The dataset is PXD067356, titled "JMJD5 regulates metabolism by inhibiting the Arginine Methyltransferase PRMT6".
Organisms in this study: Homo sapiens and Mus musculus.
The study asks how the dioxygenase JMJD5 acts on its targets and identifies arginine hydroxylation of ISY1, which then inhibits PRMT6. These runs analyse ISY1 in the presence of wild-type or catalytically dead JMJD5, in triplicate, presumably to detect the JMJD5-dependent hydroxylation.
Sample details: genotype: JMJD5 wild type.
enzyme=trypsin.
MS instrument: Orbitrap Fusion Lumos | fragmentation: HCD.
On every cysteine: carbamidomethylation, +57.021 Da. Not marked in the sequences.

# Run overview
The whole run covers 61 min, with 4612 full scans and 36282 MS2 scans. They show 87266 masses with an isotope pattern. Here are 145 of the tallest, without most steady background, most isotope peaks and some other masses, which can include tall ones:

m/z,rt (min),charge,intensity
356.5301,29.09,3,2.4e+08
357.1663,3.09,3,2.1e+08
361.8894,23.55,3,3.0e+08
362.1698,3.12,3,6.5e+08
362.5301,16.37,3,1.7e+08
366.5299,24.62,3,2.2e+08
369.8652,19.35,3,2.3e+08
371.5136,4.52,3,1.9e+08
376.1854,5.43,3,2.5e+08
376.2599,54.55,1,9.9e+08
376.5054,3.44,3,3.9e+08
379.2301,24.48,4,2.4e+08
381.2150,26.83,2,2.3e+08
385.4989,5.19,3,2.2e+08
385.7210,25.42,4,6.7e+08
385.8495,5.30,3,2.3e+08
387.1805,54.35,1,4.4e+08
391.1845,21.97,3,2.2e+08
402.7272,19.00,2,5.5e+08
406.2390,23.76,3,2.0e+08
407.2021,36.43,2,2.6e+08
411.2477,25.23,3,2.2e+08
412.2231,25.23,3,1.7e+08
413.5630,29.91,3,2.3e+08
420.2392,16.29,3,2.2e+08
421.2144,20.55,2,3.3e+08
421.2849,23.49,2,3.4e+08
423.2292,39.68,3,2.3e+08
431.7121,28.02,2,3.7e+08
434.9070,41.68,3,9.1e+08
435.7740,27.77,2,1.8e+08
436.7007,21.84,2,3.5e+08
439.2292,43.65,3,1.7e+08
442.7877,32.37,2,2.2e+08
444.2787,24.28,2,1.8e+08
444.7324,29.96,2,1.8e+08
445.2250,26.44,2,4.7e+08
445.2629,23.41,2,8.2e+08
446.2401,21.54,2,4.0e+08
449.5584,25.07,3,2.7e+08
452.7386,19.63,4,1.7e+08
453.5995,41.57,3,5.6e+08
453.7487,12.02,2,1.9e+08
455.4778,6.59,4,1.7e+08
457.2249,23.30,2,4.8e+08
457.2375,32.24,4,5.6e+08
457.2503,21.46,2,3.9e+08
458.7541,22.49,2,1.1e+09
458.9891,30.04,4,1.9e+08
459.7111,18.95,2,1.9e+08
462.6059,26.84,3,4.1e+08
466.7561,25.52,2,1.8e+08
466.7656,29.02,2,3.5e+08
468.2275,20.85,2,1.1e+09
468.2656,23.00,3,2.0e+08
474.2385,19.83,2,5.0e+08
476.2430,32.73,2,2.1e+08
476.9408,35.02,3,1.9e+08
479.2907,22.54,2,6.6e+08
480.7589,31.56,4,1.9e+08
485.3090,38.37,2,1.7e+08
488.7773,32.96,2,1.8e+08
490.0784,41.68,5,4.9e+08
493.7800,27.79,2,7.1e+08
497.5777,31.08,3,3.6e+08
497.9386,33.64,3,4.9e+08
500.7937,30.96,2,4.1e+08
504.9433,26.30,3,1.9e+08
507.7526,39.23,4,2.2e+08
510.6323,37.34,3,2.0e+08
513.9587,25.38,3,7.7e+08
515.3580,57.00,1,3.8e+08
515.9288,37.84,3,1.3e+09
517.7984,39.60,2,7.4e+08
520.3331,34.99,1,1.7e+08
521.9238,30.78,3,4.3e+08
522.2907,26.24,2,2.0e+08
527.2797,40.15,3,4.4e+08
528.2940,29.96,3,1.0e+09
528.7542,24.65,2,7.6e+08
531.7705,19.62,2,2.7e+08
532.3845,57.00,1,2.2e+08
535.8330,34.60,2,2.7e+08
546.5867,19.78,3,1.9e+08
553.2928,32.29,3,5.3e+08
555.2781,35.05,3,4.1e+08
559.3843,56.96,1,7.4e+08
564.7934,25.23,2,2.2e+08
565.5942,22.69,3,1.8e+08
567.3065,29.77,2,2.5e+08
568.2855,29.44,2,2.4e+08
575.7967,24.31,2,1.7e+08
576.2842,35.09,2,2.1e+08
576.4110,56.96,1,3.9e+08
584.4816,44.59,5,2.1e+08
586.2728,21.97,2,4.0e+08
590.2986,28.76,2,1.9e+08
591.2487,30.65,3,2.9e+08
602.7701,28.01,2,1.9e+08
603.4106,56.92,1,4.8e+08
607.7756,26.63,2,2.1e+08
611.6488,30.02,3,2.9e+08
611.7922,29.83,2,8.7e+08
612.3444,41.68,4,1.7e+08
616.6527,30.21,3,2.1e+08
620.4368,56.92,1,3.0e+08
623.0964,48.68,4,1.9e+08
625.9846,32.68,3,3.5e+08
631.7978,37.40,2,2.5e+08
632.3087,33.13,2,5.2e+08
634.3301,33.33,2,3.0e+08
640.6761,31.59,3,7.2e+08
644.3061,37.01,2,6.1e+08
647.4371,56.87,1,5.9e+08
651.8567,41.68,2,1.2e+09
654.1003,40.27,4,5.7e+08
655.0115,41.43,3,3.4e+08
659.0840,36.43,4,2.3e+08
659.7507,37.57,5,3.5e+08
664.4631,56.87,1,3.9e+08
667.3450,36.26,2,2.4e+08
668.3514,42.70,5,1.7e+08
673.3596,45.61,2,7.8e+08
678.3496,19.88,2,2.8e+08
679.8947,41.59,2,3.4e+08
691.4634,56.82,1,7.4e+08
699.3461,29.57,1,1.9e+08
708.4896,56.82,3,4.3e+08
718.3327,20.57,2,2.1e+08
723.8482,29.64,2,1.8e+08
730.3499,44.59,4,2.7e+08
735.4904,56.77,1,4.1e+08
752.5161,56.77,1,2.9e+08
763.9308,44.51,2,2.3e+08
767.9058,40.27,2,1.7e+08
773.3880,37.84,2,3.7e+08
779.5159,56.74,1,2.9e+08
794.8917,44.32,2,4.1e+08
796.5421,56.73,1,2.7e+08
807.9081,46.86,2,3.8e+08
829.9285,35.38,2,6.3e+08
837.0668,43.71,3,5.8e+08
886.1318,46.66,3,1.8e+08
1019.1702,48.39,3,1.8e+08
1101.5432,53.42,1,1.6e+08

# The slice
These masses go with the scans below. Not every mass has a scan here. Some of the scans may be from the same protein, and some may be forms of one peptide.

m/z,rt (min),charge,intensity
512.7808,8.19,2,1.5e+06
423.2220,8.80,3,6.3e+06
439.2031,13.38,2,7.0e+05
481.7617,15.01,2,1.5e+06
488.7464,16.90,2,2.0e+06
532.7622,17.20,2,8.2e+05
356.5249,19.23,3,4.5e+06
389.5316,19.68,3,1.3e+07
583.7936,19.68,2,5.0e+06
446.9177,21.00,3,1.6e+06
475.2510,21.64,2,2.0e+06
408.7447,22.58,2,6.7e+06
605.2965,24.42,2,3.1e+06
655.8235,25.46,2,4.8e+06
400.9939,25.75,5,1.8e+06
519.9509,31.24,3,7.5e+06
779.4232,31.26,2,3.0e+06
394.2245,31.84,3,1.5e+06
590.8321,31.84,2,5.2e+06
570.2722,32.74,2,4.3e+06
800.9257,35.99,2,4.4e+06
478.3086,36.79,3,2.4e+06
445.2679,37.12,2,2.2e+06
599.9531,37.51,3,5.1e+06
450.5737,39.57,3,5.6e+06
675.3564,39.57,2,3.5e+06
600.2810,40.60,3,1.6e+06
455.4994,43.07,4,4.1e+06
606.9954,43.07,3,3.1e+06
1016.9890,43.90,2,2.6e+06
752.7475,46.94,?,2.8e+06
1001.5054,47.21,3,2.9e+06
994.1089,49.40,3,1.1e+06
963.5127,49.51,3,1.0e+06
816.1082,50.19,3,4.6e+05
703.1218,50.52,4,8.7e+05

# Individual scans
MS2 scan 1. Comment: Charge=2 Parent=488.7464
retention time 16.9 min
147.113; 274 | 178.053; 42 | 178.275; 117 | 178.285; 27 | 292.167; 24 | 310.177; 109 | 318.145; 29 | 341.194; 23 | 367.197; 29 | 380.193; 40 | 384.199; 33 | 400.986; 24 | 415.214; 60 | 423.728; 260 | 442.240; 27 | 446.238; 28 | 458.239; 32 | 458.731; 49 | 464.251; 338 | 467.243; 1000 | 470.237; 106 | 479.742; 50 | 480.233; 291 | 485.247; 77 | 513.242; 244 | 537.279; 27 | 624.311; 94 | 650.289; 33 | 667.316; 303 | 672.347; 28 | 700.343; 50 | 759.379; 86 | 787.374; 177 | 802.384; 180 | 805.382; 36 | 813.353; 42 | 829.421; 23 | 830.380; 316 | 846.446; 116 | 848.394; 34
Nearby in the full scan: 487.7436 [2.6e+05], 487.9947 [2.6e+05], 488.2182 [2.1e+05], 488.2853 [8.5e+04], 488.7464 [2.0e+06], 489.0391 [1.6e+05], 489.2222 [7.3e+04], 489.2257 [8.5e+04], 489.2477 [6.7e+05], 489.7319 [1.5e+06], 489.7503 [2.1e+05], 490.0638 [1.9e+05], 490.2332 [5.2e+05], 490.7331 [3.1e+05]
Proposed sequence: [Carbamyl]-SPREPGYK [highly likely]
Identified fragments: 147.113 y1+ | 310.177 y2+ | 367.197 y3+ | 464.251 y4+ | 846.446 y7+ | 423.728 y7++ | 384.199 b3+ | 513.242 b4+ | 667.316 b6+ | 830.380 b7+ | 292.167 y2-H2O+ | 446.238 y4-H2O+ | 829.421 y7-NH3+ | 415.214 y7-NH3++ | 650.289 b6-NH3+ | 813.353 b7-NH3+ | 485.247 a4+ | 802.384 a7+ | 479.742 prec-H2O++ | 480.233 prec-NH3++ | 318.145 PGY internal | 537.279 PREPG internal | 700.343 PREPGY internal

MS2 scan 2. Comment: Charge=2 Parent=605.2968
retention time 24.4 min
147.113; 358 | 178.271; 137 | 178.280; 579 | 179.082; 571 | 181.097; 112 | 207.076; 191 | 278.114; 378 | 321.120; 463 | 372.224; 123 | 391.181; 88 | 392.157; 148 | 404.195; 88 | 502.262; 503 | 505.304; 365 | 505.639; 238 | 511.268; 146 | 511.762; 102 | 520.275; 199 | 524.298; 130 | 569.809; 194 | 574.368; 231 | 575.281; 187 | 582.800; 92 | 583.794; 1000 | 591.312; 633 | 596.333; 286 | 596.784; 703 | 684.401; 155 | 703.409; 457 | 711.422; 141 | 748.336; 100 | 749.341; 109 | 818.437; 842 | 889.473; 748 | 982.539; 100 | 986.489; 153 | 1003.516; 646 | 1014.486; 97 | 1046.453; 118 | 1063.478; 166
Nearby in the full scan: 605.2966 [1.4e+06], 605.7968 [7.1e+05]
Proposed sequence: [Carbamyl]-YNADEARSLK [highly likely]
Identified fragments: 147.113 y1+ | 574.368 y5+ | 703.409 y6+ | 818.437 y7+ | 889.473 y8+ | 1003.516 y9+ | 502.262 y9++ | 207.076 b1+ | 321.120 b2+ | 392.157 b3+ | 1063.478 b9+ | 986.489 y9-NH3+ | 1046.453 b9-NH3+ | 179.082 a1+ | 596.784 prec-NH3++

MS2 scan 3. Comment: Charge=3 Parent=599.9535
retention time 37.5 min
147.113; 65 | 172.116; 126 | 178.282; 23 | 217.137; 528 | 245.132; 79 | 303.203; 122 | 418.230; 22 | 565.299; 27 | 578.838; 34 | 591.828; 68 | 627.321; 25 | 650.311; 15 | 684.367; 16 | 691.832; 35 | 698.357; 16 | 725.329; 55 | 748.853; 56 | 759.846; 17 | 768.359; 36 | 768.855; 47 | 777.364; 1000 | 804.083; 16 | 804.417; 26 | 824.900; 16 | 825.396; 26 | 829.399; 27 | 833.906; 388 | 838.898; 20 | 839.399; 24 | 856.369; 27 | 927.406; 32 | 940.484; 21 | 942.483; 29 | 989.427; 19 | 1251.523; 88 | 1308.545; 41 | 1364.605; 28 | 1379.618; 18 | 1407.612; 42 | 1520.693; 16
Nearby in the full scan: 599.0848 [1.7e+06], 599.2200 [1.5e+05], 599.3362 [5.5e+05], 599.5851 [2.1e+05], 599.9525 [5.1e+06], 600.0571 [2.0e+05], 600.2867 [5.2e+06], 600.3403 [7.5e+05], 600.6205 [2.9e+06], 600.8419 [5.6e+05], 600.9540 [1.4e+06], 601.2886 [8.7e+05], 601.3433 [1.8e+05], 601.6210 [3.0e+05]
Proposed sequence: MLGNGRLEAMCFDGVK [almost certain]
Identified fragments: 147.113 y1+ | 303.203 y3+ | 418.230 y4+ | 565.299 y5+ | 725.329 y6+ | 856.369 y7+ | 927.406 y8+ | 691.832 y12++ | 748.853 y13++ | 777.364 y14++ | 833.906 y15++ | 245.132 b2+ | 942.483 b9+ | 768.359 y14-H2O++ | 768.855 y14-NH3++ | 824.900 y15-H2O++ | 825.396 y15-NH3++ | 217.137 a2+

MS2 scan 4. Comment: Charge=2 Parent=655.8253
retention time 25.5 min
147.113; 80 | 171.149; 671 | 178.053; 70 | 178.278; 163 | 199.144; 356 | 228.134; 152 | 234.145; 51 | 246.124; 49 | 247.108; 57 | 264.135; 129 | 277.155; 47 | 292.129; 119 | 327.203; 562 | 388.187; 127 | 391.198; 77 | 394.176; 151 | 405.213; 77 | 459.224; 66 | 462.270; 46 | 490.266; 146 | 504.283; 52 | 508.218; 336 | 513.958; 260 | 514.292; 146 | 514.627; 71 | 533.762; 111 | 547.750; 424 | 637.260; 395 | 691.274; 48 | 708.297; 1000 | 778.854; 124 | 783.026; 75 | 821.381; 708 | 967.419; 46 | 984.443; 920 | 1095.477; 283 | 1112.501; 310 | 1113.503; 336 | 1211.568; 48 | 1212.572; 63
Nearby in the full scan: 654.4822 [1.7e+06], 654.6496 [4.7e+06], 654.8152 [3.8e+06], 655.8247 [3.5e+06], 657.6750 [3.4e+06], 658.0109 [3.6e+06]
Proposed sequence: VVQYLAENCSK [almost certain]
Identified fragments: 147.113 y1+ | 234.145 y2+ | 394.176 y3+ | 508.218 y4+ | 637.260 y5+ | 708.297 y6+ | 821.381 y7+ | 984.443 y8+ | 1112.501 y9+ | 1211.568 y10+ | 199.144 b2+ | 327.203 b3+ | 490.266 b4+ | 691.274 y6-NH3+ | 967.419 y8-NH3+ | 1095.477 y9-NH3+ | 547.750 y9-H2O++ | 171.149 a2+ | 462.270 a4+ | 228.134 VQ internal | 264.135 QY-CO internal | 277.155 YL internal | 292.129 QY internal | 391.198 VQY internal | 405.213 QYL internal | 504.283 VQYL internal | 1113.503 y9+ isotope | 1212.572 y10+ isotope

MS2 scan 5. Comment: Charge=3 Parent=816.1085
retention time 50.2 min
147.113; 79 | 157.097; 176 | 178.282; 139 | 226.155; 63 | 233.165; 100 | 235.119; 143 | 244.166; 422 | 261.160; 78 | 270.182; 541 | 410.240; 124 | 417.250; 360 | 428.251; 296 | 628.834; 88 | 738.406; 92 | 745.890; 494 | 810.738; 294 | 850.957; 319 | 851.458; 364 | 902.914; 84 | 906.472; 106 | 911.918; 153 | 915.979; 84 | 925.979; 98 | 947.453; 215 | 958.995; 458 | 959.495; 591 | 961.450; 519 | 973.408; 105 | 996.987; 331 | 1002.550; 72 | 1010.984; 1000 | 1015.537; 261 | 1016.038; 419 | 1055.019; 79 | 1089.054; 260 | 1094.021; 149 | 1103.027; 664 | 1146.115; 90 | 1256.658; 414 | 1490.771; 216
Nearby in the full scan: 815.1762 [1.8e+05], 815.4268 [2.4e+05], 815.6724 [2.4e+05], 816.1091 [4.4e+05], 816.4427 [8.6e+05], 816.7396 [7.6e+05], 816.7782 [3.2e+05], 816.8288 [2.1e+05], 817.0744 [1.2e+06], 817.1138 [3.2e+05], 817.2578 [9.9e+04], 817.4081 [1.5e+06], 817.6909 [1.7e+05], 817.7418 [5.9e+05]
Proposed sequence: [Carbamyl]-LLFISEPIPHPSNELRGLNEK [about even]
Identified fragments: 147.113 y1+ | 1256.658 y11+ | 628.834 y11++ | 1490.771 y13+ | 745.890 y13++ | 850.957 y15++ | 958.995 y17++ | 1015.537 y18++ | 157.097 b1+ | 270.182 b2+ | 417.250 b3+ | 906.472 y16-H2O++ | 851.458 y15++ isotope | 959.495 y17++ isotope | 1016.038 y18++ isotope

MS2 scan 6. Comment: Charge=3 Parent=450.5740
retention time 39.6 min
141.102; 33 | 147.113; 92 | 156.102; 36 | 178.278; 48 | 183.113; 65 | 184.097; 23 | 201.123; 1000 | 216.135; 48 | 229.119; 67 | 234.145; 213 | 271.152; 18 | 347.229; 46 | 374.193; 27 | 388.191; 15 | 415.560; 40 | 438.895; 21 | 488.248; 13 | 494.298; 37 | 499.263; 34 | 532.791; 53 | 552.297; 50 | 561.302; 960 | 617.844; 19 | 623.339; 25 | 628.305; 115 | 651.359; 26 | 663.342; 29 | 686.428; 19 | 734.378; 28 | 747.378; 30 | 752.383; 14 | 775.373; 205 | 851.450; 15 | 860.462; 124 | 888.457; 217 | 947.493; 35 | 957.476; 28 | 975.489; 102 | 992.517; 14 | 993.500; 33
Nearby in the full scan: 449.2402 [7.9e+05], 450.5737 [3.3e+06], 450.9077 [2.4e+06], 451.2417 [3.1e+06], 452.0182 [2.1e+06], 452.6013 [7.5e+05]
Proposed sequence: DLGGRVEEFLSK [almost certain]
Identified fragments: 147.113 y1+ | 234.145 y2+ | 347.229 y3+ | 494.298 y4+ | 623.339 y5+ | 752.383 y6+ | 851.450 y7+ | 532.791 y9++ | 561.302 y10++ | 617.844 y11++ | 229.119 b2+ | 499.263 b5+ | 216.135 y2-H2O+ | 734.378 y6-H2O+ | 552.297 y10-H2O++ | 201.123 a2+ | 271.152 GGR internal

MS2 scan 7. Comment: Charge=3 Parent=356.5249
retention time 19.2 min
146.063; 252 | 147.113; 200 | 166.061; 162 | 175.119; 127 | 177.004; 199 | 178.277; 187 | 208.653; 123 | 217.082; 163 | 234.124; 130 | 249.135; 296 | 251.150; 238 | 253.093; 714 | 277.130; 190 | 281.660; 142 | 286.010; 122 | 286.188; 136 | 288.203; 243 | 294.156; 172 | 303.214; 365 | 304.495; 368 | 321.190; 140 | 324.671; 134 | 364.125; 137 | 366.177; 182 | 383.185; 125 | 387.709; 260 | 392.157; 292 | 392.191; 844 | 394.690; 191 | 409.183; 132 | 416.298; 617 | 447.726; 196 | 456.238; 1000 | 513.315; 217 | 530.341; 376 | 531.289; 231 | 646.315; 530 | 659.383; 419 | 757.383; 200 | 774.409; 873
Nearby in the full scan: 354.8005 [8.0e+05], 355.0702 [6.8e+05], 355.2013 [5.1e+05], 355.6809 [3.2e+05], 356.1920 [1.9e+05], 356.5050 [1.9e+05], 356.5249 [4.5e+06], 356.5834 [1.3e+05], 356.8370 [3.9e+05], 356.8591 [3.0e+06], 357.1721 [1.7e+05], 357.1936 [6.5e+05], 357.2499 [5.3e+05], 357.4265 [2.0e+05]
Proposed sequence: [Carbamyl]-IHDENLRK [more likely than not]
Identified fragments: 147.113 y1+ | 303.214 y2+ | 416.298 y3+ | 208.653 y3++ | 530.341 y4+ | 659.383 y5+ | 774.409 y6+ | 387.709 y6++ | 456.238 y7++ | 304.495 y7+++ | 294.156 b2+ | 409.183 b3+ | 286.188 y2-NH3+ | 513.315 y4-NH3+ | 321.190 y5-H2O++ | 757.383 y6-NH3+ | 447.726 y7-NH3++ | 253.093 HD internal

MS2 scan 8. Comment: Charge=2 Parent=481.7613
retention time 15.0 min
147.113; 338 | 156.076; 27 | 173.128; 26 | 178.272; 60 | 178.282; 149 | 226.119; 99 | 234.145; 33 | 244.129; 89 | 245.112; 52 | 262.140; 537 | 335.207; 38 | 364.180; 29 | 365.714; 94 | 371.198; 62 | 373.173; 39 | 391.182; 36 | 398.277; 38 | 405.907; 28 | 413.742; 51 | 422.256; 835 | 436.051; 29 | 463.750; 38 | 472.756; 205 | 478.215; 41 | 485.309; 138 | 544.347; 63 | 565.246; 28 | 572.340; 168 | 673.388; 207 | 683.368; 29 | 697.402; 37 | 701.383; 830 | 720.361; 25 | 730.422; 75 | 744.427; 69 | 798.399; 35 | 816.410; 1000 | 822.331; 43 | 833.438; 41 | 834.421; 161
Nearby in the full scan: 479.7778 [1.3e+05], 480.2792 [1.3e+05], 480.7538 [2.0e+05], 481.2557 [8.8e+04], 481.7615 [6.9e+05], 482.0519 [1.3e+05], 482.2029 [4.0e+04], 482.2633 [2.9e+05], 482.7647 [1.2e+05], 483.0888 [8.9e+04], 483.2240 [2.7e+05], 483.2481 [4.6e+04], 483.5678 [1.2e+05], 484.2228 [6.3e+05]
Proposed sequence: KEKVSEDK [almost certain]
Identified fragments: 147.113 y1+ | 262.140 y2+ | 391.182 y3+ | 478.215 y4+ | 834.421 y7+ | 485.309 b4+ | 572.340 b5+ | 701.383 b6+ | 816.410 b7+ | 244.129 y2-H2O+ | 245.112 y2-NH3+ | 373.173 y3-H2O+ | 683.368 b6-H2O+ | 798.399 b7-H2O+ | 544.347 a5+ | 673.388 a6+ | 472.756 prec-H2O++

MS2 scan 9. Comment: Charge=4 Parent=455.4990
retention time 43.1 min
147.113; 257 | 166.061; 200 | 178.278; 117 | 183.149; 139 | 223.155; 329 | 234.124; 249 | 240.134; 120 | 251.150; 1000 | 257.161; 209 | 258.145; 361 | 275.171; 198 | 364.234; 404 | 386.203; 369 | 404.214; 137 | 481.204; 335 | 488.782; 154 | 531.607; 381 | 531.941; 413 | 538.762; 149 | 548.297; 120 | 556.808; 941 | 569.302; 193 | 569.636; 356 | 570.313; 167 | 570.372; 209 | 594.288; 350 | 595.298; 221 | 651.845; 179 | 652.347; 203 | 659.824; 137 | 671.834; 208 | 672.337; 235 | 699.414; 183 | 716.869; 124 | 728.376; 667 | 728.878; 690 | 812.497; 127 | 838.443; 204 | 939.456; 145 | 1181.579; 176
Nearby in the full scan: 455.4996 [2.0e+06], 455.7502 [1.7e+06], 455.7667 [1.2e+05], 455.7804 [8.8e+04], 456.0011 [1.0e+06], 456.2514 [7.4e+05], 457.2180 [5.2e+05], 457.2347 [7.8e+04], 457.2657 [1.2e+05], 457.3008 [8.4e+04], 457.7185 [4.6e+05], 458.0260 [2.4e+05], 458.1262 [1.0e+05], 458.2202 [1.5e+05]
Proposed sequence: ILHIDDIRYYIEQK [almost certain]
Identified fragments: 147.113 y1+ | 275.171 y2+ | 404.214 y3+ | 556.808 y8++ | 671.834 y10++ | 728.376 y11++ | 531.607 y12+++ | 569.302 y13+++ | 364.234 b3+ | 488.782 b8++ | 570.313 b9++ | 651.845 b10++ | 257.161 y2-H2O+ | 258.145 y2-NH3+ | 386.203 y3-H2O+ | 548.297 y8-NH3++ | 223.155 LH-CO internal | 251.150 LH internal | 481.204 HIDD internal | 531.941 y12+++ isotope | 569.636 y13+++ isotope | 652.347 b10++ isotope | 672.337 y10++ isotope | 728.878 y11++ isotope

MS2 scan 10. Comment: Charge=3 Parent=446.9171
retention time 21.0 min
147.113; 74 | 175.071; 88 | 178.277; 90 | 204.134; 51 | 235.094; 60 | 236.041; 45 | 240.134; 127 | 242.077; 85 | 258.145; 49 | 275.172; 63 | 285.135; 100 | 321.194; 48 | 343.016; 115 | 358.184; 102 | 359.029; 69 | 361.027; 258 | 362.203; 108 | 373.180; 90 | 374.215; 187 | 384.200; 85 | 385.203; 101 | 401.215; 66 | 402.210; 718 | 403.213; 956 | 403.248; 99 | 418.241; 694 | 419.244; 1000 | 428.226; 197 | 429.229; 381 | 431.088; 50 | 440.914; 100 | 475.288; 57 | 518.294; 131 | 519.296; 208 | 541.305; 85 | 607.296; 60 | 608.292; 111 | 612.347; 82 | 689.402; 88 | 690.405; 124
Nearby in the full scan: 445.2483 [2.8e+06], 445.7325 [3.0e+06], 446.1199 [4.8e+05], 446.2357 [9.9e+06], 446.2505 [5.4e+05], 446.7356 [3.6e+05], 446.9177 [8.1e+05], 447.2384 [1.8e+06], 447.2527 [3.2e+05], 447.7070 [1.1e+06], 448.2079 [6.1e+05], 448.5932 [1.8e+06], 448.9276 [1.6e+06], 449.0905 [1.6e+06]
Proposed sequence: EKVELQHISQK [almost certain]
Identified fragments: 147.113 y1+ | 275.172 y2+ | 362.203 y3+ | 475.288 y4+ | 612.347 y5+ | 541.305 y9++ | 258.145 b2+ | 418.241 y7-H2O++ | 240.134 b2-H2O+ | 440.914 prec-H2O+++

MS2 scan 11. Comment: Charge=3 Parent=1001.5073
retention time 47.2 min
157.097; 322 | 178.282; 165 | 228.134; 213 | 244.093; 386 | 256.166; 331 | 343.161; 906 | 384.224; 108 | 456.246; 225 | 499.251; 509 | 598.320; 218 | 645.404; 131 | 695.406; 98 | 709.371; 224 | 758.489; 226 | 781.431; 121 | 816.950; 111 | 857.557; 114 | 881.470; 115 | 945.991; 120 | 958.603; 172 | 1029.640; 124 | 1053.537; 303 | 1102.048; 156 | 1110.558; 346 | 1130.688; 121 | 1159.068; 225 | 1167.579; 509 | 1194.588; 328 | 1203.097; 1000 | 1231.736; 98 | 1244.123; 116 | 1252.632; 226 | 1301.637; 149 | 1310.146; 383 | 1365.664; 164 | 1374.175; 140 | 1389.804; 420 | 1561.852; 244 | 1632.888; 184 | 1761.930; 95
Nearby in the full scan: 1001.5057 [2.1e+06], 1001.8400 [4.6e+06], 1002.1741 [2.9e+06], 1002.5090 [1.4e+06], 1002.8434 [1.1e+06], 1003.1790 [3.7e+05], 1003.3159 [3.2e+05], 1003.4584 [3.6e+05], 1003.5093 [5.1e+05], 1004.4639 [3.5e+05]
Proposed sequence: [Carbamyl]-LVQDVANNTNEEAGDGTTTATVLARSIAK [highly likely]
Identified fragments: 645.404 y6+ | 758.489 y7+ | 857.557 y8+ | 958.603 y9+ | 1029.640 y10+ | 1130.688 y11+ | 1231.736 y12+ | 1389.804 y14+ | 695.406 y14++ | 1561.852 y16+ | 781.431 y16++ | 1632.888 y17+ | 816.950 y17++ | 1761.930 y18+ | 881.470 y18++ | 945.991 y19++ | 1053.537 y21++ | 1110.558 y22++ | 1167.579 y23++ | 1203.097 y24++ | 1252.632 y25++ | 1310.146 y26++ | 1374.175 y27++ | 157.097 b1+ | 256.166 b2+ | 384.224 b3+ | 499.251 b4+ | 598.320 b5+ | 1102.048 y22-NH3++ | 1159.068 y23-NH3++ | 1194.588 y24-NH3++ | 1244.123 y25-NH3++ | 1301.637 y26-NH3++ | 1365.664 y27-NH3++ | 228.134 VQ internal | 244.093 QD internal | 343.161 VQD internal

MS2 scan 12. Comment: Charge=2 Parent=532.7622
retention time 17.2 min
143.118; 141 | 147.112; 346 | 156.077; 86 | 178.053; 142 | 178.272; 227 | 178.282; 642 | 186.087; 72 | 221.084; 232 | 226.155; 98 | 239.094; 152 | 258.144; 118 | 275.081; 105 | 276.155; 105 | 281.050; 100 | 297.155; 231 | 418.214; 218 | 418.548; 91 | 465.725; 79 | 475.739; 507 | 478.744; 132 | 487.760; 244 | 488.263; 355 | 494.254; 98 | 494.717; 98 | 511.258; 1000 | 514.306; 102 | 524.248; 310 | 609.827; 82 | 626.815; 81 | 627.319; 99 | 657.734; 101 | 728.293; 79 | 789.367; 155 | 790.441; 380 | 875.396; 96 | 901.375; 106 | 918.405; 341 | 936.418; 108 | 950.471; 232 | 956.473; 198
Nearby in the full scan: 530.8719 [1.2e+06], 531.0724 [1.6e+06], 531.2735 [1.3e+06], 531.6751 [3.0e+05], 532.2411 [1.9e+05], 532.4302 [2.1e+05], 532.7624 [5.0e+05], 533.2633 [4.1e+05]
Proposed sequence: [Carbamyl]-ACGSRLTEK [highly likely]
Identified fragments: 147.112 y1+ | 276.155 y2+ | 790.441 y7+ | 950.471 y8+ | 475.739 y8++ | 275.081 b2+ | 789.367 b7+ | 918.405 b8+ | 258.144 y2-H2O+ | 901.375 b8-NH3+ | 524.248 prec-NH3++

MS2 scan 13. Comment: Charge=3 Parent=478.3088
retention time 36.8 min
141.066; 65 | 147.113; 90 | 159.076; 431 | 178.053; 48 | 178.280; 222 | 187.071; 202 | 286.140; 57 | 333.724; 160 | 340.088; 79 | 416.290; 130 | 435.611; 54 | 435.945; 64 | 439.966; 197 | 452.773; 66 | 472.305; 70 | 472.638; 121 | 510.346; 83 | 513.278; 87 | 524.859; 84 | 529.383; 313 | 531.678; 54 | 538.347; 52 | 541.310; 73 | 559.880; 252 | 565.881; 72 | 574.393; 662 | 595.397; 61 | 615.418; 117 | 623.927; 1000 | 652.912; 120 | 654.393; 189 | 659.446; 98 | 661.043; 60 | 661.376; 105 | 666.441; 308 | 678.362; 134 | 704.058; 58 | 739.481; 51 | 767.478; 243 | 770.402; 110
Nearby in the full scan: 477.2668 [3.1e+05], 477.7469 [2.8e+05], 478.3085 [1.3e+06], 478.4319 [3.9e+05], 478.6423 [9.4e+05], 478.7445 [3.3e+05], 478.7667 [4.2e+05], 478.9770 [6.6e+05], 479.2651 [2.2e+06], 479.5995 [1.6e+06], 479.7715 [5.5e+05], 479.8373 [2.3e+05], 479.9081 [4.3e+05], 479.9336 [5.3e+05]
Proposed sequence: DAVVRLIHLRLK [almost certain]
Identified fragments: 147.113 y1+ | 529.383 y4+ | 666.441 y5+ | 333.724 y5++ | 524.859 y8++ | 574.393 y9++ | 623.927 y10++ | 416.290 y10+++ | 659.446 y11++ | 439.966 y11+++ | 187.071 b2+ | 286.140 b3+ | 541.310 b5+ | 654.393 b6+ | 767.478 b7+ | 452.773 b8++ | 565.881 y9-NH3++ | 615.418 y10-NH3++ | 159.076 a2+ | 739.481 a7+ | 472.305 prec-H2O+++ | 472.638 prec-NH3+++

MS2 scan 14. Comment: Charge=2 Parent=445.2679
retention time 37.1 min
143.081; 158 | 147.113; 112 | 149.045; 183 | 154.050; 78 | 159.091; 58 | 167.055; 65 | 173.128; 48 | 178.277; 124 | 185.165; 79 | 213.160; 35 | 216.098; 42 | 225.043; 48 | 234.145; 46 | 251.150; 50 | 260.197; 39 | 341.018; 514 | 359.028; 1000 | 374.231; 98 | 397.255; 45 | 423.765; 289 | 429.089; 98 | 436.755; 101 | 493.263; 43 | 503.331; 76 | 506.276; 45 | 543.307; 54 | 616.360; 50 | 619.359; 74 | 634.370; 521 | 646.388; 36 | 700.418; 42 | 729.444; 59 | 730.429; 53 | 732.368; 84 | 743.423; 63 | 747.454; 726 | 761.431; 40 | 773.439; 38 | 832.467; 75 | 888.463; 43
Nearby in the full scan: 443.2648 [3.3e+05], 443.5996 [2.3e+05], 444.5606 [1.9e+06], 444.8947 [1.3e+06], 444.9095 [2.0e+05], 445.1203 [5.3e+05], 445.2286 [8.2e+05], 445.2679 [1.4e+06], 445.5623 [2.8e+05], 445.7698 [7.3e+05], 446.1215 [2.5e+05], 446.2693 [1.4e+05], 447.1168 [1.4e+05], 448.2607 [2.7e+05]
Proposed sequence: [Carbamyl]-VLMRLSK [highly likely]
Identified fragments: 147.113 y1+ | 234.145 y2+ | 503.331 y4+ | 634.370 y5+ | 747.454 y6+ | 374.231 y6++ | 143.081 b1+ | 543.307 b4+ | 743.423 b6+ | 616.360 y5-H2O+ | 729.444 y6-H2O+ | 730.429 y6-NH3+ | 436.755 prec-NH3++

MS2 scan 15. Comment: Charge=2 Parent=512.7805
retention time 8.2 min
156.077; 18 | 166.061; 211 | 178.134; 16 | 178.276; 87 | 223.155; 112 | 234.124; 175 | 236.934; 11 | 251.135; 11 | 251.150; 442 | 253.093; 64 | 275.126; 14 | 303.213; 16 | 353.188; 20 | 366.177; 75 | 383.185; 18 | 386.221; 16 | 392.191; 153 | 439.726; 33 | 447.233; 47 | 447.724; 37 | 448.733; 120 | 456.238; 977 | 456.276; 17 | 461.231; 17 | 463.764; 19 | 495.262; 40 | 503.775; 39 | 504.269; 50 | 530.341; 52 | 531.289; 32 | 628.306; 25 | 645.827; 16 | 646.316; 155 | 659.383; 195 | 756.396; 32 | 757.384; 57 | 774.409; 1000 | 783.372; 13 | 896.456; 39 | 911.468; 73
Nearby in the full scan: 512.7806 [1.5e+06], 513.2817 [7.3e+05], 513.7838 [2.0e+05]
Proposed sequence: IHDENLRK [almost certain]
Identified fragments: 303.213 y2+ | 530.341 y4+ | 659.383 y5+ | 774.409 y6+ | 911.468 y7+ | 456.238 y7++ | 251.150 b2+ | 366.177 b3+ | 439.726 b7++ | 756.396 y6-H2O+ | 757.384 y6-NH3+ | 447.233 y7-H2O++ | 447.724 y7-NH3++ | 223.155 a2+ | 503.775 prec-H2O++ | 504.269 prec-NH3++ | 253.093 HD internal

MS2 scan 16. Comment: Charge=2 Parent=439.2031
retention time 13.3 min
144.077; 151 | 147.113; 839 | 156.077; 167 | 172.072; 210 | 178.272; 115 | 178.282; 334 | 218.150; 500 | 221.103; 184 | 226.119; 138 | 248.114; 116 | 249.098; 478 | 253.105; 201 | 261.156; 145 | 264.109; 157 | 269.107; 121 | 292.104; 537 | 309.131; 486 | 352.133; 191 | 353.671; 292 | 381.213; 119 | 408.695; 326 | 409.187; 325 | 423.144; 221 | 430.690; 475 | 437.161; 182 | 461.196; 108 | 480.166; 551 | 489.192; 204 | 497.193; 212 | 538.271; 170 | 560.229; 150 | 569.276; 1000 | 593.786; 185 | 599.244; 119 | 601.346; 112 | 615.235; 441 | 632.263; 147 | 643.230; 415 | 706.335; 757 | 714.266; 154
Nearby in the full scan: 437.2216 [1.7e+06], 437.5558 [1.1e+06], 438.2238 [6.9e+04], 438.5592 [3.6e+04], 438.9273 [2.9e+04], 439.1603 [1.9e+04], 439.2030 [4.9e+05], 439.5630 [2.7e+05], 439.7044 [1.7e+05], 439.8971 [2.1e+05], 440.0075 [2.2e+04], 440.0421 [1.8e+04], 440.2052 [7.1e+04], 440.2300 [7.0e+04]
Proposed sequence: [Carbamyl]-QHMGYAK [more likely than not]
Identified fragments: 147.113 y1+ | 218.150 y2+ | 381.213 y3+ | 569.276 y5+ | 706.335 y6+ | 353.671 y6++ | 172.072 b1+ | 309.131 b2+ | 497.193 b4+ | 249.098 b4++ | 292.104 b2-NH3+ | 423.144 b3-NH3+ | 480.166 b4-NH3+ | 643.230 b5-NH3+ | 714.266 b6-NH3+ | 144.077 a1+ | 430.690 prec-NH3++ | 269.107 HM internal | 352.133 MGY internal | 489.192 HMGY internal

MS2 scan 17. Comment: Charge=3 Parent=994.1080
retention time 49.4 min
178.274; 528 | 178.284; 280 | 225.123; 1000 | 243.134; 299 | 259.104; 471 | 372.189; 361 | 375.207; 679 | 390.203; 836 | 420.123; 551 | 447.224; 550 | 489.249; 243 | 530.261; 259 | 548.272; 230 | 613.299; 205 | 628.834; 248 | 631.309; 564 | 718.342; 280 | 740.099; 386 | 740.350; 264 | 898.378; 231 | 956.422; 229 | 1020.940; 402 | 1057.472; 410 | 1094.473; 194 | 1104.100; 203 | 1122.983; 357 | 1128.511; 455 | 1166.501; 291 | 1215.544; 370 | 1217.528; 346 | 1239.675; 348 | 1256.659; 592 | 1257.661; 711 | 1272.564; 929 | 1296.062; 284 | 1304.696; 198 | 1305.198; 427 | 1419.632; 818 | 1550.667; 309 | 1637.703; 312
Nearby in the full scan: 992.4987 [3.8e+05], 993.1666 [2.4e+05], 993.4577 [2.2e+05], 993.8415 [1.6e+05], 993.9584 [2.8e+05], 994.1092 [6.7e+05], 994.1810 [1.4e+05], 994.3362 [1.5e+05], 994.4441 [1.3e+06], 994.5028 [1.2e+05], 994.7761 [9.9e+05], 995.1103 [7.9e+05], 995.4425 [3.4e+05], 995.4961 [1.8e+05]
Proposed sequence: [Acetyl]-SLFGTTSGFGTSGTSMFGSATTDNHNPMK [almost certain]
Identified fragments: 375.207 y3+ | 489.249 y4+ | 740.350 y6+ | 956.422 y8+ | 1057.472 y9+ | 1128.511 y10+ | 1215.544 y11+ | 1272.564 y12+ | 1419.632 y13+ | 1550.667 y14+ | 1637.703 y15+ | 1020.940 y20++ | 1094.473 y21++ | 1122.983 y22++ | 1166.501 y23++ | 1296.062 y26++ | 243.134 b2+ | 390.203 b3+ | 447.224 b4+ | 548.272 b5+ | 225.123 b2-H2O+ | 372.189 b3-H2O+ | 530.261 b5-H2O+ | 631.309 b6-H2O+ | 718.342 b7-H2O+

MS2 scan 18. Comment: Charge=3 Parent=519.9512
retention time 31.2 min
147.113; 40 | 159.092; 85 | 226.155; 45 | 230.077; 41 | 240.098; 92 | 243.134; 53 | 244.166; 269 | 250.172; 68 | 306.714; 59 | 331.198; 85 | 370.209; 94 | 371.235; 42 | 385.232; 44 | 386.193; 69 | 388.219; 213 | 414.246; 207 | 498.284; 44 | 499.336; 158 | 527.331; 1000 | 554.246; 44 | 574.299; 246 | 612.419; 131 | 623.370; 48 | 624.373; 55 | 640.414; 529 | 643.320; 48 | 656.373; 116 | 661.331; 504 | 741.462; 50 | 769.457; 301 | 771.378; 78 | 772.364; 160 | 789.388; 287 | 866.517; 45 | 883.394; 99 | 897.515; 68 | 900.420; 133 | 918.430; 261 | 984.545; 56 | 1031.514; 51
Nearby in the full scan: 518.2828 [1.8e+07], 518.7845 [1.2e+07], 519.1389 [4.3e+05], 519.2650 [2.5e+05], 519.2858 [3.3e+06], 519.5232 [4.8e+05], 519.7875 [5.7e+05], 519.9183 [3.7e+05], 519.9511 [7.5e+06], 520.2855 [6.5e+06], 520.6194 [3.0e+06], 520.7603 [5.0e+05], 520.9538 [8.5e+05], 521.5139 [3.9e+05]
Proposed sequence: GRTVIIEQSWGSPK [almost certain]
Identified fragments: 147.113 y1+ | 244.166 y2+ | 331.198 y3+ | 388.219 y4+ | 574.299 y5+ | 661.331 y6+ | 789.388 y7+ | 918.430 y8+ | 1031.514 y9+ | 414.246 b4+ | 527.331 b5+ | 640.414 b6+ | 769.457 b7+ | 385.232 b7++ | 897.515 b8+ | 984.545 b9+ | 226.155 y2-H2O+ | 370.209 y4-H2O+ | 643.320 y6-H2O+ | 771.378 y7-H2O+ | 772.364 y7-NH3+ | 386.193 y7-H2O++ | 900.420 y8-H2O+ | 499.336 a5+ | 612.419 a6+ | 741.462 a7+ | 243.134 IE internal | 159.092 imm W

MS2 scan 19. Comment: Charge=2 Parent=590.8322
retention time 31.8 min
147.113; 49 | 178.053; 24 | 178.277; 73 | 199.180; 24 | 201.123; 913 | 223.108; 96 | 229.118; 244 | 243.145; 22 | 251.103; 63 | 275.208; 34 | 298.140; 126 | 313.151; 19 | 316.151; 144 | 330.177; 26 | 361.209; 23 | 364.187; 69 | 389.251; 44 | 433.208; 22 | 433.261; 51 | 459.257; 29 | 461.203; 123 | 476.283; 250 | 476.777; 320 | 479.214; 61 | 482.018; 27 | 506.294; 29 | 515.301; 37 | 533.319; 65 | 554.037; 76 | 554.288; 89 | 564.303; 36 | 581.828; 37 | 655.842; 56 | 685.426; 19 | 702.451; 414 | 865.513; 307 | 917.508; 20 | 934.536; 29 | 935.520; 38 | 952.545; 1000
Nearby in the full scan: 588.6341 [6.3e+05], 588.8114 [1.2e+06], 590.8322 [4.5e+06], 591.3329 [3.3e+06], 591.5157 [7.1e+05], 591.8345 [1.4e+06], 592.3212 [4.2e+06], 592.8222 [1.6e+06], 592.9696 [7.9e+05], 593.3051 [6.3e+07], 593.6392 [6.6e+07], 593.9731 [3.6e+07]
Proposed sequence: DISYLISNKK [almost certain]
Identified fragments: 147.113 y1+ | 275.208 y2+ | 389.251 y3+ | 476.283 y4+ | 702.451 y6+ | 865.513 y7+ | 433.261 y7++ | 952.545 y8+ | 476.777 y8++ | 533.319 y9++ | 229.118 b2+ | 316.151 b3+ | 479.214 b4+ | 459.257 y4-NH3+ | 685.426 y6-NH3+ | 934.536 y8-H2O+ | 935.520 y8-NH3+ | 298.140 b3-H2O+ | 461.203 b4-H2O+ | 201.123 a2+ | 581.828 prec-H2O++ | 223.108 SY-CO internal | 243.145 NK internal | 251.103 SY internal | 330.177 SNK internal | 364.187 ISY internal

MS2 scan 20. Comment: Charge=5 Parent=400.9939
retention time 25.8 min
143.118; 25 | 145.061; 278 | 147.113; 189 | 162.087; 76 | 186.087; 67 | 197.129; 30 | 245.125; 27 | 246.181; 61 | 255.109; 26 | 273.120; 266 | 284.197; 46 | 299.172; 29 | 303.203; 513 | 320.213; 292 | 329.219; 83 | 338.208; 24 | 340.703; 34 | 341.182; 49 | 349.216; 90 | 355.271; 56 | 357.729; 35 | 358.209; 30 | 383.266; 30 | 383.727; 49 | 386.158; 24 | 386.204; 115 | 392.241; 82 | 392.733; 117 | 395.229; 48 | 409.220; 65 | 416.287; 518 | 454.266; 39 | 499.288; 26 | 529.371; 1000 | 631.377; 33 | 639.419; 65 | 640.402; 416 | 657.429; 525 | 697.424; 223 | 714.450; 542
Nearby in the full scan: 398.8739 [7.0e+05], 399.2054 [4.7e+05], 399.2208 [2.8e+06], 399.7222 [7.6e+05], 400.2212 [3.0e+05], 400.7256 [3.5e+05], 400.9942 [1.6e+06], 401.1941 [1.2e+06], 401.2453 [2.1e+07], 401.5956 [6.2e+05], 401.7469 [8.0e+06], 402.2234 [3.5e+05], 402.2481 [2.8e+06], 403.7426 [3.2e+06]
Proposed sequence: EHHFGSSGMTLHERFTK [about even]
Identified fragments: 147.113 y1+ | 395.229 y3+ | 409.220 y6++ | 386.158 b3-H2O+
Probably mixed in: SGQLLGVK, charge 2, m/z 401.24; its peaks: 145.061 b2+ | 246.181 y2+ | 273.120 b3+ | 303.203 y3+ | 386.204 b4+ | 416.287 y4+ | 499.288 b5+ | 529.371 y5+ | 657.429 y6+ | 714.450 y7+

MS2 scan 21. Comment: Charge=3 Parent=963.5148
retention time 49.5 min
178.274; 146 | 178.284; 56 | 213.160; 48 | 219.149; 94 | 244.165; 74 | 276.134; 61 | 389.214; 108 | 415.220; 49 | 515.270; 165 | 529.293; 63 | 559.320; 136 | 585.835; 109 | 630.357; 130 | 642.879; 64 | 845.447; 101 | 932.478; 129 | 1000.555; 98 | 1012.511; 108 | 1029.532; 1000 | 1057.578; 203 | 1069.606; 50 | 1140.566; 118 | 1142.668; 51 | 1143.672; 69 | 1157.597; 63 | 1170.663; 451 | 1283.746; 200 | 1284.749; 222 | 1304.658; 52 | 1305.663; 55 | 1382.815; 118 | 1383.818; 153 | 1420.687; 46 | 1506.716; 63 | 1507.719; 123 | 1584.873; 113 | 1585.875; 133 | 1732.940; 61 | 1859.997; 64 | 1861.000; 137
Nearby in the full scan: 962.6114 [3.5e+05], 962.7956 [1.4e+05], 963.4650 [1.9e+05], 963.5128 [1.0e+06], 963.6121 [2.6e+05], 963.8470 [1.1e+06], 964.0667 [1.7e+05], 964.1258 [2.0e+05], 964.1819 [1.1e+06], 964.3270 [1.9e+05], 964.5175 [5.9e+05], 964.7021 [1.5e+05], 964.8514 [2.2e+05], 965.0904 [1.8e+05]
Proposed sequence: FVENIRQLGIIVSDFQPSSQAGLNQK [almost certain]
Identified fragments: 389.214 y3+ | 559.320 y5+ | 630.357 y6+ | 845.447 y8+ | 932.478 y9+ | 1029.532 y10+ | 515.270 y10++ | 1157.597 y11+ | 1304.658 y12+ | 1506.716 y14+ | 1000.555 b8+ | 1057.578 b9+ | 529.293 b9++ | 1170.663 b10+ | 585.835 b10++ | 1283.746 b11+ | 1382.815 b12+ | 1584.873 b14+ | 1859.997 b16+ | 1012.511 y10-NH3+ | 1140.566 y11-NH3+ | 219.149 a2+ | 1142.668 a10+ | 213.160 IV internal | 276.134 FQ internal | 415.220 IVSD internal | 1143.672 a10+ isotope | 1284.749 b11+ isotope | 1305.663 y12+ isotope | 1383.818 b12+ isotope | 1585.875 b14+ isotope | 1861.000 b16+ isotope

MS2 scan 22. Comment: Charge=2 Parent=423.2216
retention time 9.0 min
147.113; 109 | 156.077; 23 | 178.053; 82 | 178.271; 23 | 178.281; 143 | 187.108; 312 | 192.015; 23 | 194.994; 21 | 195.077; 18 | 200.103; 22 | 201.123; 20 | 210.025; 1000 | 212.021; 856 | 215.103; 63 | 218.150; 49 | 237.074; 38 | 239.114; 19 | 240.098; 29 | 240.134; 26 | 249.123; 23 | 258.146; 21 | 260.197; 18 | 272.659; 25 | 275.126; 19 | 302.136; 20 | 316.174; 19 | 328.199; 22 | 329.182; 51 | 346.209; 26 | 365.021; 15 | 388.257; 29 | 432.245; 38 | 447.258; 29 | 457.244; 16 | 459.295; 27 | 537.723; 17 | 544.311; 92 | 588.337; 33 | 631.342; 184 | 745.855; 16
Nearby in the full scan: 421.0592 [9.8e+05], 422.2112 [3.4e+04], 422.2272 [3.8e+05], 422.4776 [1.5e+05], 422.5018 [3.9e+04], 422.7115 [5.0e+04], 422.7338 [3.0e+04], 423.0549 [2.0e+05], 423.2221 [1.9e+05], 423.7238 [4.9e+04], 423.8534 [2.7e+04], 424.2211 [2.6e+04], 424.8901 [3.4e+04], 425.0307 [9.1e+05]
Proposed sequence: DVSPTQAK [almost certain]
Identified fragments: 147.113 y1+ | 218.150 y2+ | 346.209 y3+ | 447.258 y4+ | 544.311 y5+ | 272.659 y5++ | 631.342 y6+ | 316.174 y6++ | 215.103 b2+ | 302.136 b3+ | 201.123 y2-NH3+ | 328.199 y3-H2O+ | 329.182 y3-NH3+ | 187.108 a2+

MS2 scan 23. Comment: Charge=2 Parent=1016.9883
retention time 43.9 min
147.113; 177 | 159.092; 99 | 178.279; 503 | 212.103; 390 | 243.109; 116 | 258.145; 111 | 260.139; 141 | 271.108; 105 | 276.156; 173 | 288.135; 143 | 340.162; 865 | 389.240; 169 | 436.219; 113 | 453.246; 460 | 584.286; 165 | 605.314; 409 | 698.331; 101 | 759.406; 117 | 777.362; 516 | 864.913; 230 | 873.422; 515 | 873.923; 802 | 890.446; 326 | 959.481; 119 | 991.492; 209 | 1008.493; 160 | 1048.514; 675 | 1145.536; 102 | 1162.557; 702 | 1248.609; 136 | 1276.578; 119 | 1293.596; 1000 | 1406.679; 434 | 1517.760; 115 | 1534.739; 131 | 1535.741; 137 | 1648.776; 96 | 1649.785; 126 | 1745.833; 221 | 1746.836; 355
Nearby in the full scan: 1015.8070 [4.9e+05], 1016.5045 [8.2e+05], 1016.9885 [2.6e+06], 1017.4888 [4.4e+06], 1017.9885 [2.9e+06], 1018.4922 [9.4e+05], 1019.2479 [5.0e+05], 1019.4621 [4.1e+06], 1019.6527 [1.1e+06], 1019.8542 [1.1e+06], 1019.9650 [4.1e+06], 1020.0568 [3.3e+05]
Proposed sequence: WTPNQLMNGTLGDSELEK [almost certain]
Identified fragments: 147.113 y1+ | 276.156 y2+ | 389.240 y3+ | 605.314 y5+ | 777.362 y7+ | 890.446 y8+ | 991.492 y9+ | 1048.514 y10+ | 1162.557 y11+ | 1293.596 y12+ | 1406.679 y13+ | 1534.739 y14+ | 1648.776 y15+ | 1745.833 y16+ | 873.422 y16++ | 288.135 b2+ | 258.145 y2-H2O+ | 1145.536 y11-NH3+ | 1276.578 y12-NH3+ | 864.913 y16-NH3++ | 260.139 a2+ | 212.103 PN internal | 243.109 NQ internal | 340.162 PNQ internal | 453.246 PNQL internal | 584.286 PNQLM internal | 698.331 PNQLMN internal | 159.092 imm W | 873.923 y16++ isotope | 1535.741 y14+ isotope | 1649.785 y15+ isotope | 1746.836 y16+ isotope

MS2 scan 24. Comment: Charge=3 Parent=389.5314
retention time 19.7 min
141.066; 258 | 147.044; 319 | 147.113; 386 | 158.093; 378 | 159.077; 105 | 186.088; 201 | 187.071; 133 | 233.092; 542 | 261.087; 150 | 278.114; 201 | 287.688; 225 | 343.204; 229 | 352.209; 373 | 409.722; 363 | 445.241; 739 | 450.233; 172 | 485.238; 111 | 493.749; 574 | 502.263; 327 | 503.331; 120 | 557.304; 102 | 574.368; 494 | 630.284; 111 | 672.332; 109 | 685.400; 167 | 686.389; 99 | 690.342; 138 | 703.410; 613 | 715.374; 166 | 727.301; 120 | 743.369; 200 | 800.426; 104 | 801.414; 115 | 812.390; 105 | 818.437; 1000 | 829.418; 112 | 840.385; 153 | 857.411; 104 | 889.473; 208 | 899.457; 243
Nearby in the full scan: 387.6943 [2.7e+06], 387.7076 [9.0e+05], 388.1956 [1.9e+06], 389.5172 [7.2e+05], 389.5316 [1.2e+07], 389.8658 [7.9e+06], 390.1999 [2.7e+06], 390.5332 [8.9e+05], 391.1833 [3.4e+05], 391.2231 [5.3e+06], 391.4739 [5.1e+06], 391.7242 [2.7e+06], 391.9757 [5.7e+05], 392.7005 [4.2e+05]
Compared with scan 2, this peptide measures about 43.01 Da lighter. Shared peaks include scan 2's y1+, y5+, y6+, y7+, y8+ and y9++. Shifted by that mass: scan 2's b2+ to 278.114.
Proposed sequence: YNADEARSLK [almost certain]
Identified fragments: 147.113 y1+ | 503.331 y4+ | 574.368 y5+ | 287.688 y5++ | 703.410 y6+ | 352.209 y6++ | 818.437 y7+ | 409.722 y7++ | 889.473 y8+ | 445.241 y8++ | 502.263 y9++ | 278.114 b2+ | 685.400 y6-H2O+ | 686.389 y6-NH3+ | 343.204 y6-H2O++ | 800.426 y7-H2O+ | 801.414 y7-NH3+ | 493.749 y9-NH3++ | 261.087 b2-NH3+ | 158.093 NA-CO internal | 159.077 AD-CO internal | 186.088 NA internal | 187.071 AD internal

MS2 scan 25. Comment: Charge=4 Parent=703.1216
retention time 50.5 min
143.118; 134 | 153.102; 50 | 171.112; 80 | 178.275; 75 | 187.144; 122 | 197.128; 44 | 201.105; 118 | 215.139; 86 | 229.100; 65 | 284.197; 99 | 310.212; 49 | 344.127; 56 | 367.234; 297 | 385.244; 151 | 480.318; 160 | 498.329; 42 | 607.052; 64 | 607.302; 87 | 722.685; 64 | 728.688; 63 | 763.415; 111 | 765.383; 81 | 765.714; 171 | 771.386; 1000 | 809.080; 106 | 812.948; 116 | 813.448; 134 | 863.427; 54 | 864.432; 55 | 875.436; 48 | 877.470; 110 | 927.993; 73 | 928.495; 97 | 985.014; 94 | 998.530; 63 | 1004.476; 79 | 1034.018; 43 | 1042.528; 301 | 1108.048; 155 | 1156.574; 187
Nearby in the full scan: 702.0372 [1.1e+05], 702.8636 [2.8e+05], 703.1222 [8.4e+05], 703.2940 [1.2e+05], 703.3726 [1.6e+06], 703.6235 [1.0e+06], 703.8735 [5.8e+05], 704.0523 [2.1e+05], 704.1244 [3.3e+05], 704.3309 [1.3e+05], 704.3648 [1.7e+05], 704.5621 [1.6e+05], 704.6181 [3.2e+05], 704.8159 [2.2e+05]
Proposed sequence: GLLTIPMDNTEVAQWLRENPRLDK [highly likely]
Identified fragments: 763.415 y12++ | 812.948 y13++ | 877.470 y14++ | 927.993 y15++ | 985.014 y16++ | 1042.528 y17++ | 1108.048 y18++ | 1156.574 y19++ | 771.386 y19+++ | 809.080 y20+++ | 171.112 b2+ | 284.197 b3+ | 385.244 b4+ | 498.329 b5+ | 1034.018 y17-NH3++ | 153.102 b2-H2O+ | 367.234 b4-H2O+ | 480.318 b5-H2O+ | 143.118 a2+ | 187.144 LT-CO internal | 197.128 LT-H2O internal | 201.105 PM-CO internal | 215.139 LT internal | 229.100 PM internal | 344.127 PMD internal | 813.448 y13++ isotope | 928.495 y15++ isotope

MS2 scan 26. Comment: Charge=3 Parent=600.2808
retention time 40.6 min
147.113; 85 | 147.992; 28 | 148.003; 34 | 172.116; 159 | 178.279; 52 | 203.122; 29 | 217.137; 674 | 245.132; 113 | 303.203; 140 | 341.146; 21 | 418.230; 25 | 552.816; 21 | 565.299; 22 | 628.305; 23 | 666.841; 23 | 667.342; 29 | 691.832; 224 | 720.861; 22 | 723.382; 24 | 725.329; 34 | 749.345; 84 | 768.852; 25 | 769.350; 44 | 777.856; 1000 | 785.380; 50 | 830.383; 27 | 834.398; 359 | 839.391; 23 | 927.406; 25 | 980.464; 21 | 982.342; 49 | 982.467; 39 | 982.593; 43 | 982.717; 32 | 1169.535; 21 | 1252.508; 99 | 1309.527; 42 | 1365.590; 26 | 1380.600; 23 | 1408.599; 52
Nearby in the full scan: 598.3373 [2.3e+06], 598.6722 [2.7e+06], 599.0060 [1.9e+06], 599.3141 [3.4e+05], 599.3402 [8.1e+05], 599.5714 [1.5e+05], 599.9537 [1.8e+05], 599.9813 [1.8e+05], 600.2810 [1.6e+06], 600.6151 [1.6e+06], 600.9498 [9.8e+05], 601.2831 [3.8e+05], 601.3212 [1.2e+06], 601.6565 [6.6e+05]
Against scan 3, the neutral mass is about 0.98 Da heavier. Shared peaks include that scan's b2+, y1+, y3+, y4+, y5+, y6+, y8+ and y12++. Shifted by that mass, divided by the ion's charge: that scan's y13++ to 749.345, y14++ to 777.856, y15++ to 834.398.
Proposed sequence: MLGN[Deamidated]GRLEAMCFDGVK [almost certain]
Identified fragments: 147.113 y1+ | 303.203 y3+ | 418.230 y4+ | 565.299 y5+ | 725.329 y6+ | 927.406 y8+ | 1169.535 y10+ | 691.832 y12++ | 749.345 y13++ | 777.856 y14++ | 834.398 y15++ | 245.132 b2+ | 768.852 y14-H2O++ | 769.350 y14-NH3++ | 217.137 a2+

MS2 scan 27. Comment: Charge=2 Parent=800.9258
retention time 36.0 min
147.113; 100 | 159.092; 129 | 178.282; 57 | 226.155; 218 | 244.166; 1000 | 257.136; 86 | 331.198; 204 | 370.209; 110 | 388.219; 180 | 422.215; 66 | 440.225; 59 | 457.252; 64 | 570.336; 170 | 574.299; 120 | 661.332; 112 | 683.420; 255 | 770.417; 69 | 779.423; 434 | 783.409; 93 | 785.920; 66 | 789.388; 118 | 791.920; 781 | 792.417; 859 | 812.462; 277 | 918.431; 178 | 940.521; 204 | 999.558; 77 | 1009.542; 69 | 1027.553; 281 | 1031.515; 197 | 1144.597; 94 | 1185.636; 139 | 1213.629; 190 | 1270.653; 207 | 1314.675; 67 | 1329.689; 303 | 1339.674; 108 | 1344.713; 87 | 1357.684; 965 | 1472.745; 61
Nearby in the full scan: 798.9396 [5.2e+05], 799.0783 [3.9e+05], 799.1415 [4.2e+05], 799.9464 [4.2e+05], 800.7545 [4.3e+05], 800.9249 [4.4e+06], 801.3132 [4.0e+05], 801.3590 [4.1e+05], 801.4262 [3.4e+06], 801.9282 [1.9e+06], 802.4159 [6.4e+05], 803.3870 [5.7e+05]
Relative to scan 18, the neutral mass is about 43.01 Da heavier. Shared peaks include that scan's y2+, y3+, y4+, y5+, y6+, y7+, y8+ and y9+. Moved by the same mass: that scan's b4+ to 457.252, b5+ to 570.336, b6+ to 683.420, b7+ to 812.462, b8+ to 940.521.
Proposed sequence: [Carbamyl]-GRTVIIEQSWGSPK [more likely than not]
Identified fragments: 147.113 y1+ | 244.166 y2+ | 331.198 y3+ | 388.219 y4+ | 574.299 y5+ | 661.332 y6+ | 789.388 y7+ | 918.431 y8+ | 1031.515 y9+ | 1144.597 y10+ | 1344.713 y12+ | 257.136 b2+ | 457.252 b4+ | 570.336 b5+ | 683.420 b6+ | 812.462 b7+ | 940.521 b8+ | 1027.553 b9+ | 1213.629 b10+ | 1270.653 b11+ | 1357.684 b12+ | 226.155 y2-H2O+ | 370.209 y4-H2O+ | 440.225 b4-NH3+ | 1009.542 b9-H2O+ | 1339.674 b12-H2O+ | 999.558 a9+ | 1185.636 a10+ | 1329.689 a12+ | 791.920 prec-H2O++ | 792.417 prec-NH3++ | 159.092 imm W

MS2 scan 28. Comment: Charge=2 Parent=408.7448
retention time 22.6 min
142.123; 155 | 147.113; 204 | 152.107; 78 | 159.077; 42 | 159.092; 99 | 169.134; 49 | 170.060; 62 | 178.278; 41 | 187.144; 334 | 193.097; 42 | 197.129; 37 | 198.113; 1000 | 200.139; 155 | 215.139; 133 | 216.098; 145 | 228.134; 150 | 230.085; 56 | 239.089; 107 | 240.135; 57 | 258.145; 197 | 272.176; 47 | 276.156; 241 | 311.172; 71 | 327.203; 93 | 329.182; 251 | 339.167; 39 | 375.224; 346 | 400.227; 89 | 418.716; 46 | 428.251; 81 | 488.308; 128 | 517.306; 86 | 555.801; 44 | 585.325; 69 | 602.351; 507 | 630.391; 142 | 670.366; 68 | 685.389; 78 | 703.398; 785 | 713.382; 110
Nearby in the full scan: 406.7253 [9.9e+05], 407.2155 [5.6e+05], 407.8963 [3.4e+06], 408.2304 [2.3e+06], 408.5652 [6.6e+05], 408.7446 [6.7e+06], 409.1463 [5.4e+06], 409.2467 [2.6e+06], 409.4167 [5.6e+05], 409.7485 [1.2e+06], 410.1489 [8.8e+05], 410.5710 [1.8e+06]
Proposed sequence: LTNIVEK [highly likely]
Identified fragments: 147.113 y1+ | 276.156 y2+ | 375.224 y3+ | 488.308 y4+ | 602.351 y5+ | 703.398 y6+ | 215.139 b2+ | 329.182 b3+ | 258.145 y2-H2O+ | 585.325 y5-NH3+ | 685.389 y6-H2O+ | 197.129 b2-H2O+ | 311.172 b3-H2O+ | 187.144 a2+ | 200.139 NI-CO internal | 216.098 TN internal | 228.134 NI internal | 327.203 NIV internal | 428.251 TNIV internal

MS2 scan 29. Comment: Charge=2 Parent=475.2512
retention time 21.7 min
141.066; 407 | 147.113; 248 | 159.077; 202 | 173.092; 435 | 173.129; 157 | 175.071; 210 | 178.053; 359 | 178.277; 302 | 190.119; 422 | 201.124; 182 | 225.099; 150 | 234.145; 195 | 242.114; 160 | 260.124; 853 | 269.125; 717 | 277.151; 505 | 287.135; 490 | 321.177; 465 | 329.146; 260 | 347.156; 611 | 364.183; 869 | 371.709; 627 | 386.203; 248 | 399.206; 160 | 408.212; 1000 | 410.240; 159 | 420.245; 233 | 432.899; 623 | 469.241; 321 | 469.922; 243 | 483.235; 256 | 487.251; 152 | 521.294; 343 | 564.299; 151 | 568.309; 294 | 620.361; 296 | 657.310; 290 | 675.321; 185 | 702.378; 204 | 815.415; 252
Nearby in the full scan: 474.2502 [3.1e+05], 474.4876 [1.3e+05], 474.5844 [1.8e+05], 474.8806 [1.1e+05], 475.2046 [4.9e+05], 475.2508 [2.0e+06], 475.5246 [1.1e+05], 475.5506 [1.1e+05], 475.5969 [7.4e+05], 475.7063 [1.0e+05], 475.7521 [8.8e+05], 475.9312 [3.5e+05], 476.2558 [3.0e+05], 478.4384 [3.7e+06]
Proposed sequence: GTAKPSSSSK [almost certain]
Identified fragments: 147.113 y1+ | 234.145 y2+ | 321.177 y3+ | 408.212 y4+ | 159.077 b2+ | 702.378 y7-H2O+ | 141.066 b2-H2O+

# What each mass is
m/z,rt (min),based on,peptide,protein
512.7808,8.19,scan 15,IHDENLRK,LUC7L3
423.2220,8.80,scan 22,DVSPTQAK,COG1
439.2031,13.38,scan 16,[Carbamyl]-QHMGYAK (uncertain),"LUC7L3, if the peptide is right"
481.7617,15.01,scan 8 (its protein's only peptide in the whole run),KEKVSEDK,Arap2 (rests on one peptide)
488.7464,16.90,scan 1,[Carbamyl]-SPREPGYK,THRAP3
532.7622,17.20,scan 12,[Carbamyl]-ACGSRLTEK,FLCN
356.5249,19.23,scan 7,[Carbamyl]-IHDENLRK (uncertain),"LUC7L3, if the peptide is right"
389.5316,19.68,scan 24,YNADEARSLK,EIF1AX (or a close relative)
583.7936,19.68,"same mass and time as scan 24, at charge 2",YNADEARSLK,EIF1AX (or a close relative)
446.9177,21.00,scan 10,EKVELQHISQK,DBF4
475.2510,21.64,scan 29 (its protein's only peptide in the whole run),GTAKPSSSSK,Ppp2r5d (rests on one peptide)
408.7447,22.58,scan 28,LTNIVEK,TRIM8 (or a close relative)
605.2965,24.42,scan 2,[Carbamyl]-YNADEARSLK,EIF1AX (or a close relative)
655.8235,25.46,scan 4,VVQYLAENCSK,SGSM2
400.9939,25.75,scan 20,EHHFGSSGMTLHERFTK (uncertain),"THRAP3, if the peptide is right"
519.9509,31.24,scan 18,GRTVIIEQSWGSPK,HSPD1
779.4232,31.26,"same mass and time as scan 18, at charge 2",GRTVIIEQSWGSPK,HSPD1
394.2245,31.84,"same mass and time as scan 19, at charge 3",DISYLISNKK,DBF4
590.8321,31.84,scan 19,DISYLISNKK,DBF4
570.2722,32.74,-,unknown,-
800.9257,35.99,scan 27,[Carbamyl]-GRTVIIEQSWGSPK (uncertain),"HSPD1, if the peptide is right"
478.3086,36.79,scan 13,DAVVRLIHLRLK,DEF8
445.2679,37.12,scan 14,[Carbamyl]-VLMRLSK,RPL34
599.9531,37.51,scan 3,MLGNGRLEAMCFDGVK,EIF1AX
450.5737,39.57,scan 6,DLGGRVEEFLSK,DBF4
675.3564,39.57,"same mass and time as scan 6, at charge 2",DLGGRVEEFLSK,DBF4
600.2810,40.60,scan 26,MLGN[Deamidated]GRLEAMCFDGVK,EIF1AX
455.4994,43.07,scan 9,ILHIDDIRYYIEQK,DBF4
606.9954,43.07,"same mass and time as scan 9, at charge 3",ILHIDDIRYYIEQK,DBF4
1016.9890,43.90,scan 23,WTPNQLMNGTLGDSELEK,SGSM2
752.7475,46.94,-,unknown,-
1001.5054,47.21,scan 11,[Carbamyl]-LVQDVANNTNEEAGDGTTTATVLARSIAK,HSPD1
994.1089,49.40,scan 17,[Acetyl]-SLFGTTSGFGTSGTSMFGSATTDNHNPMK,RAE1
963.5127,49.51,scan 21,FVENIRQLGIIVSDFQPSSQAGLNQK,MED10
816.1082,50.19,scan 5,[Carbamyl]-LLFISEPIPHPSNELRGLNEK (only a guess),"DBF4, if the peptide is right"
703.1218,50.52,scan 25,GLLTIPMDNTEVAQWLRENPRLDK,GBF1

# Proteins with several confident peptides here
- Scans 2, 3, 24 and 26: 2 peptides of Eukaryotic translation initiation factor 1A, X-chromosomal (EIF1AX, P47813). These scans cover residues 41-56 and 95-104 of its 144 residues. 1 of the peptides could also come from a close relative.
- Scans 4 and 23: 2 peptides of Small G protein signaling modulator 2 (SGSM2, O43147). These scans cover residues 144-154 and 293-310 of its 1006 residues.
- Scans 6, 9, 10 and 19: 4 peptides of Protein DBF4 homolog A (DBF4, Q9UBU7). These scans cover residues 70-91, 169-182 and 373-383 of its 674 residues. Scan 5 may belong here too.
- Scans 11 and 18: 2 peptides of 60 kDa heat shock protein, mitochondrial (HSPD1, P10809). These scans cover residues 59-72 and 97-125 of its 573 residues. Scan 27 may belong here too.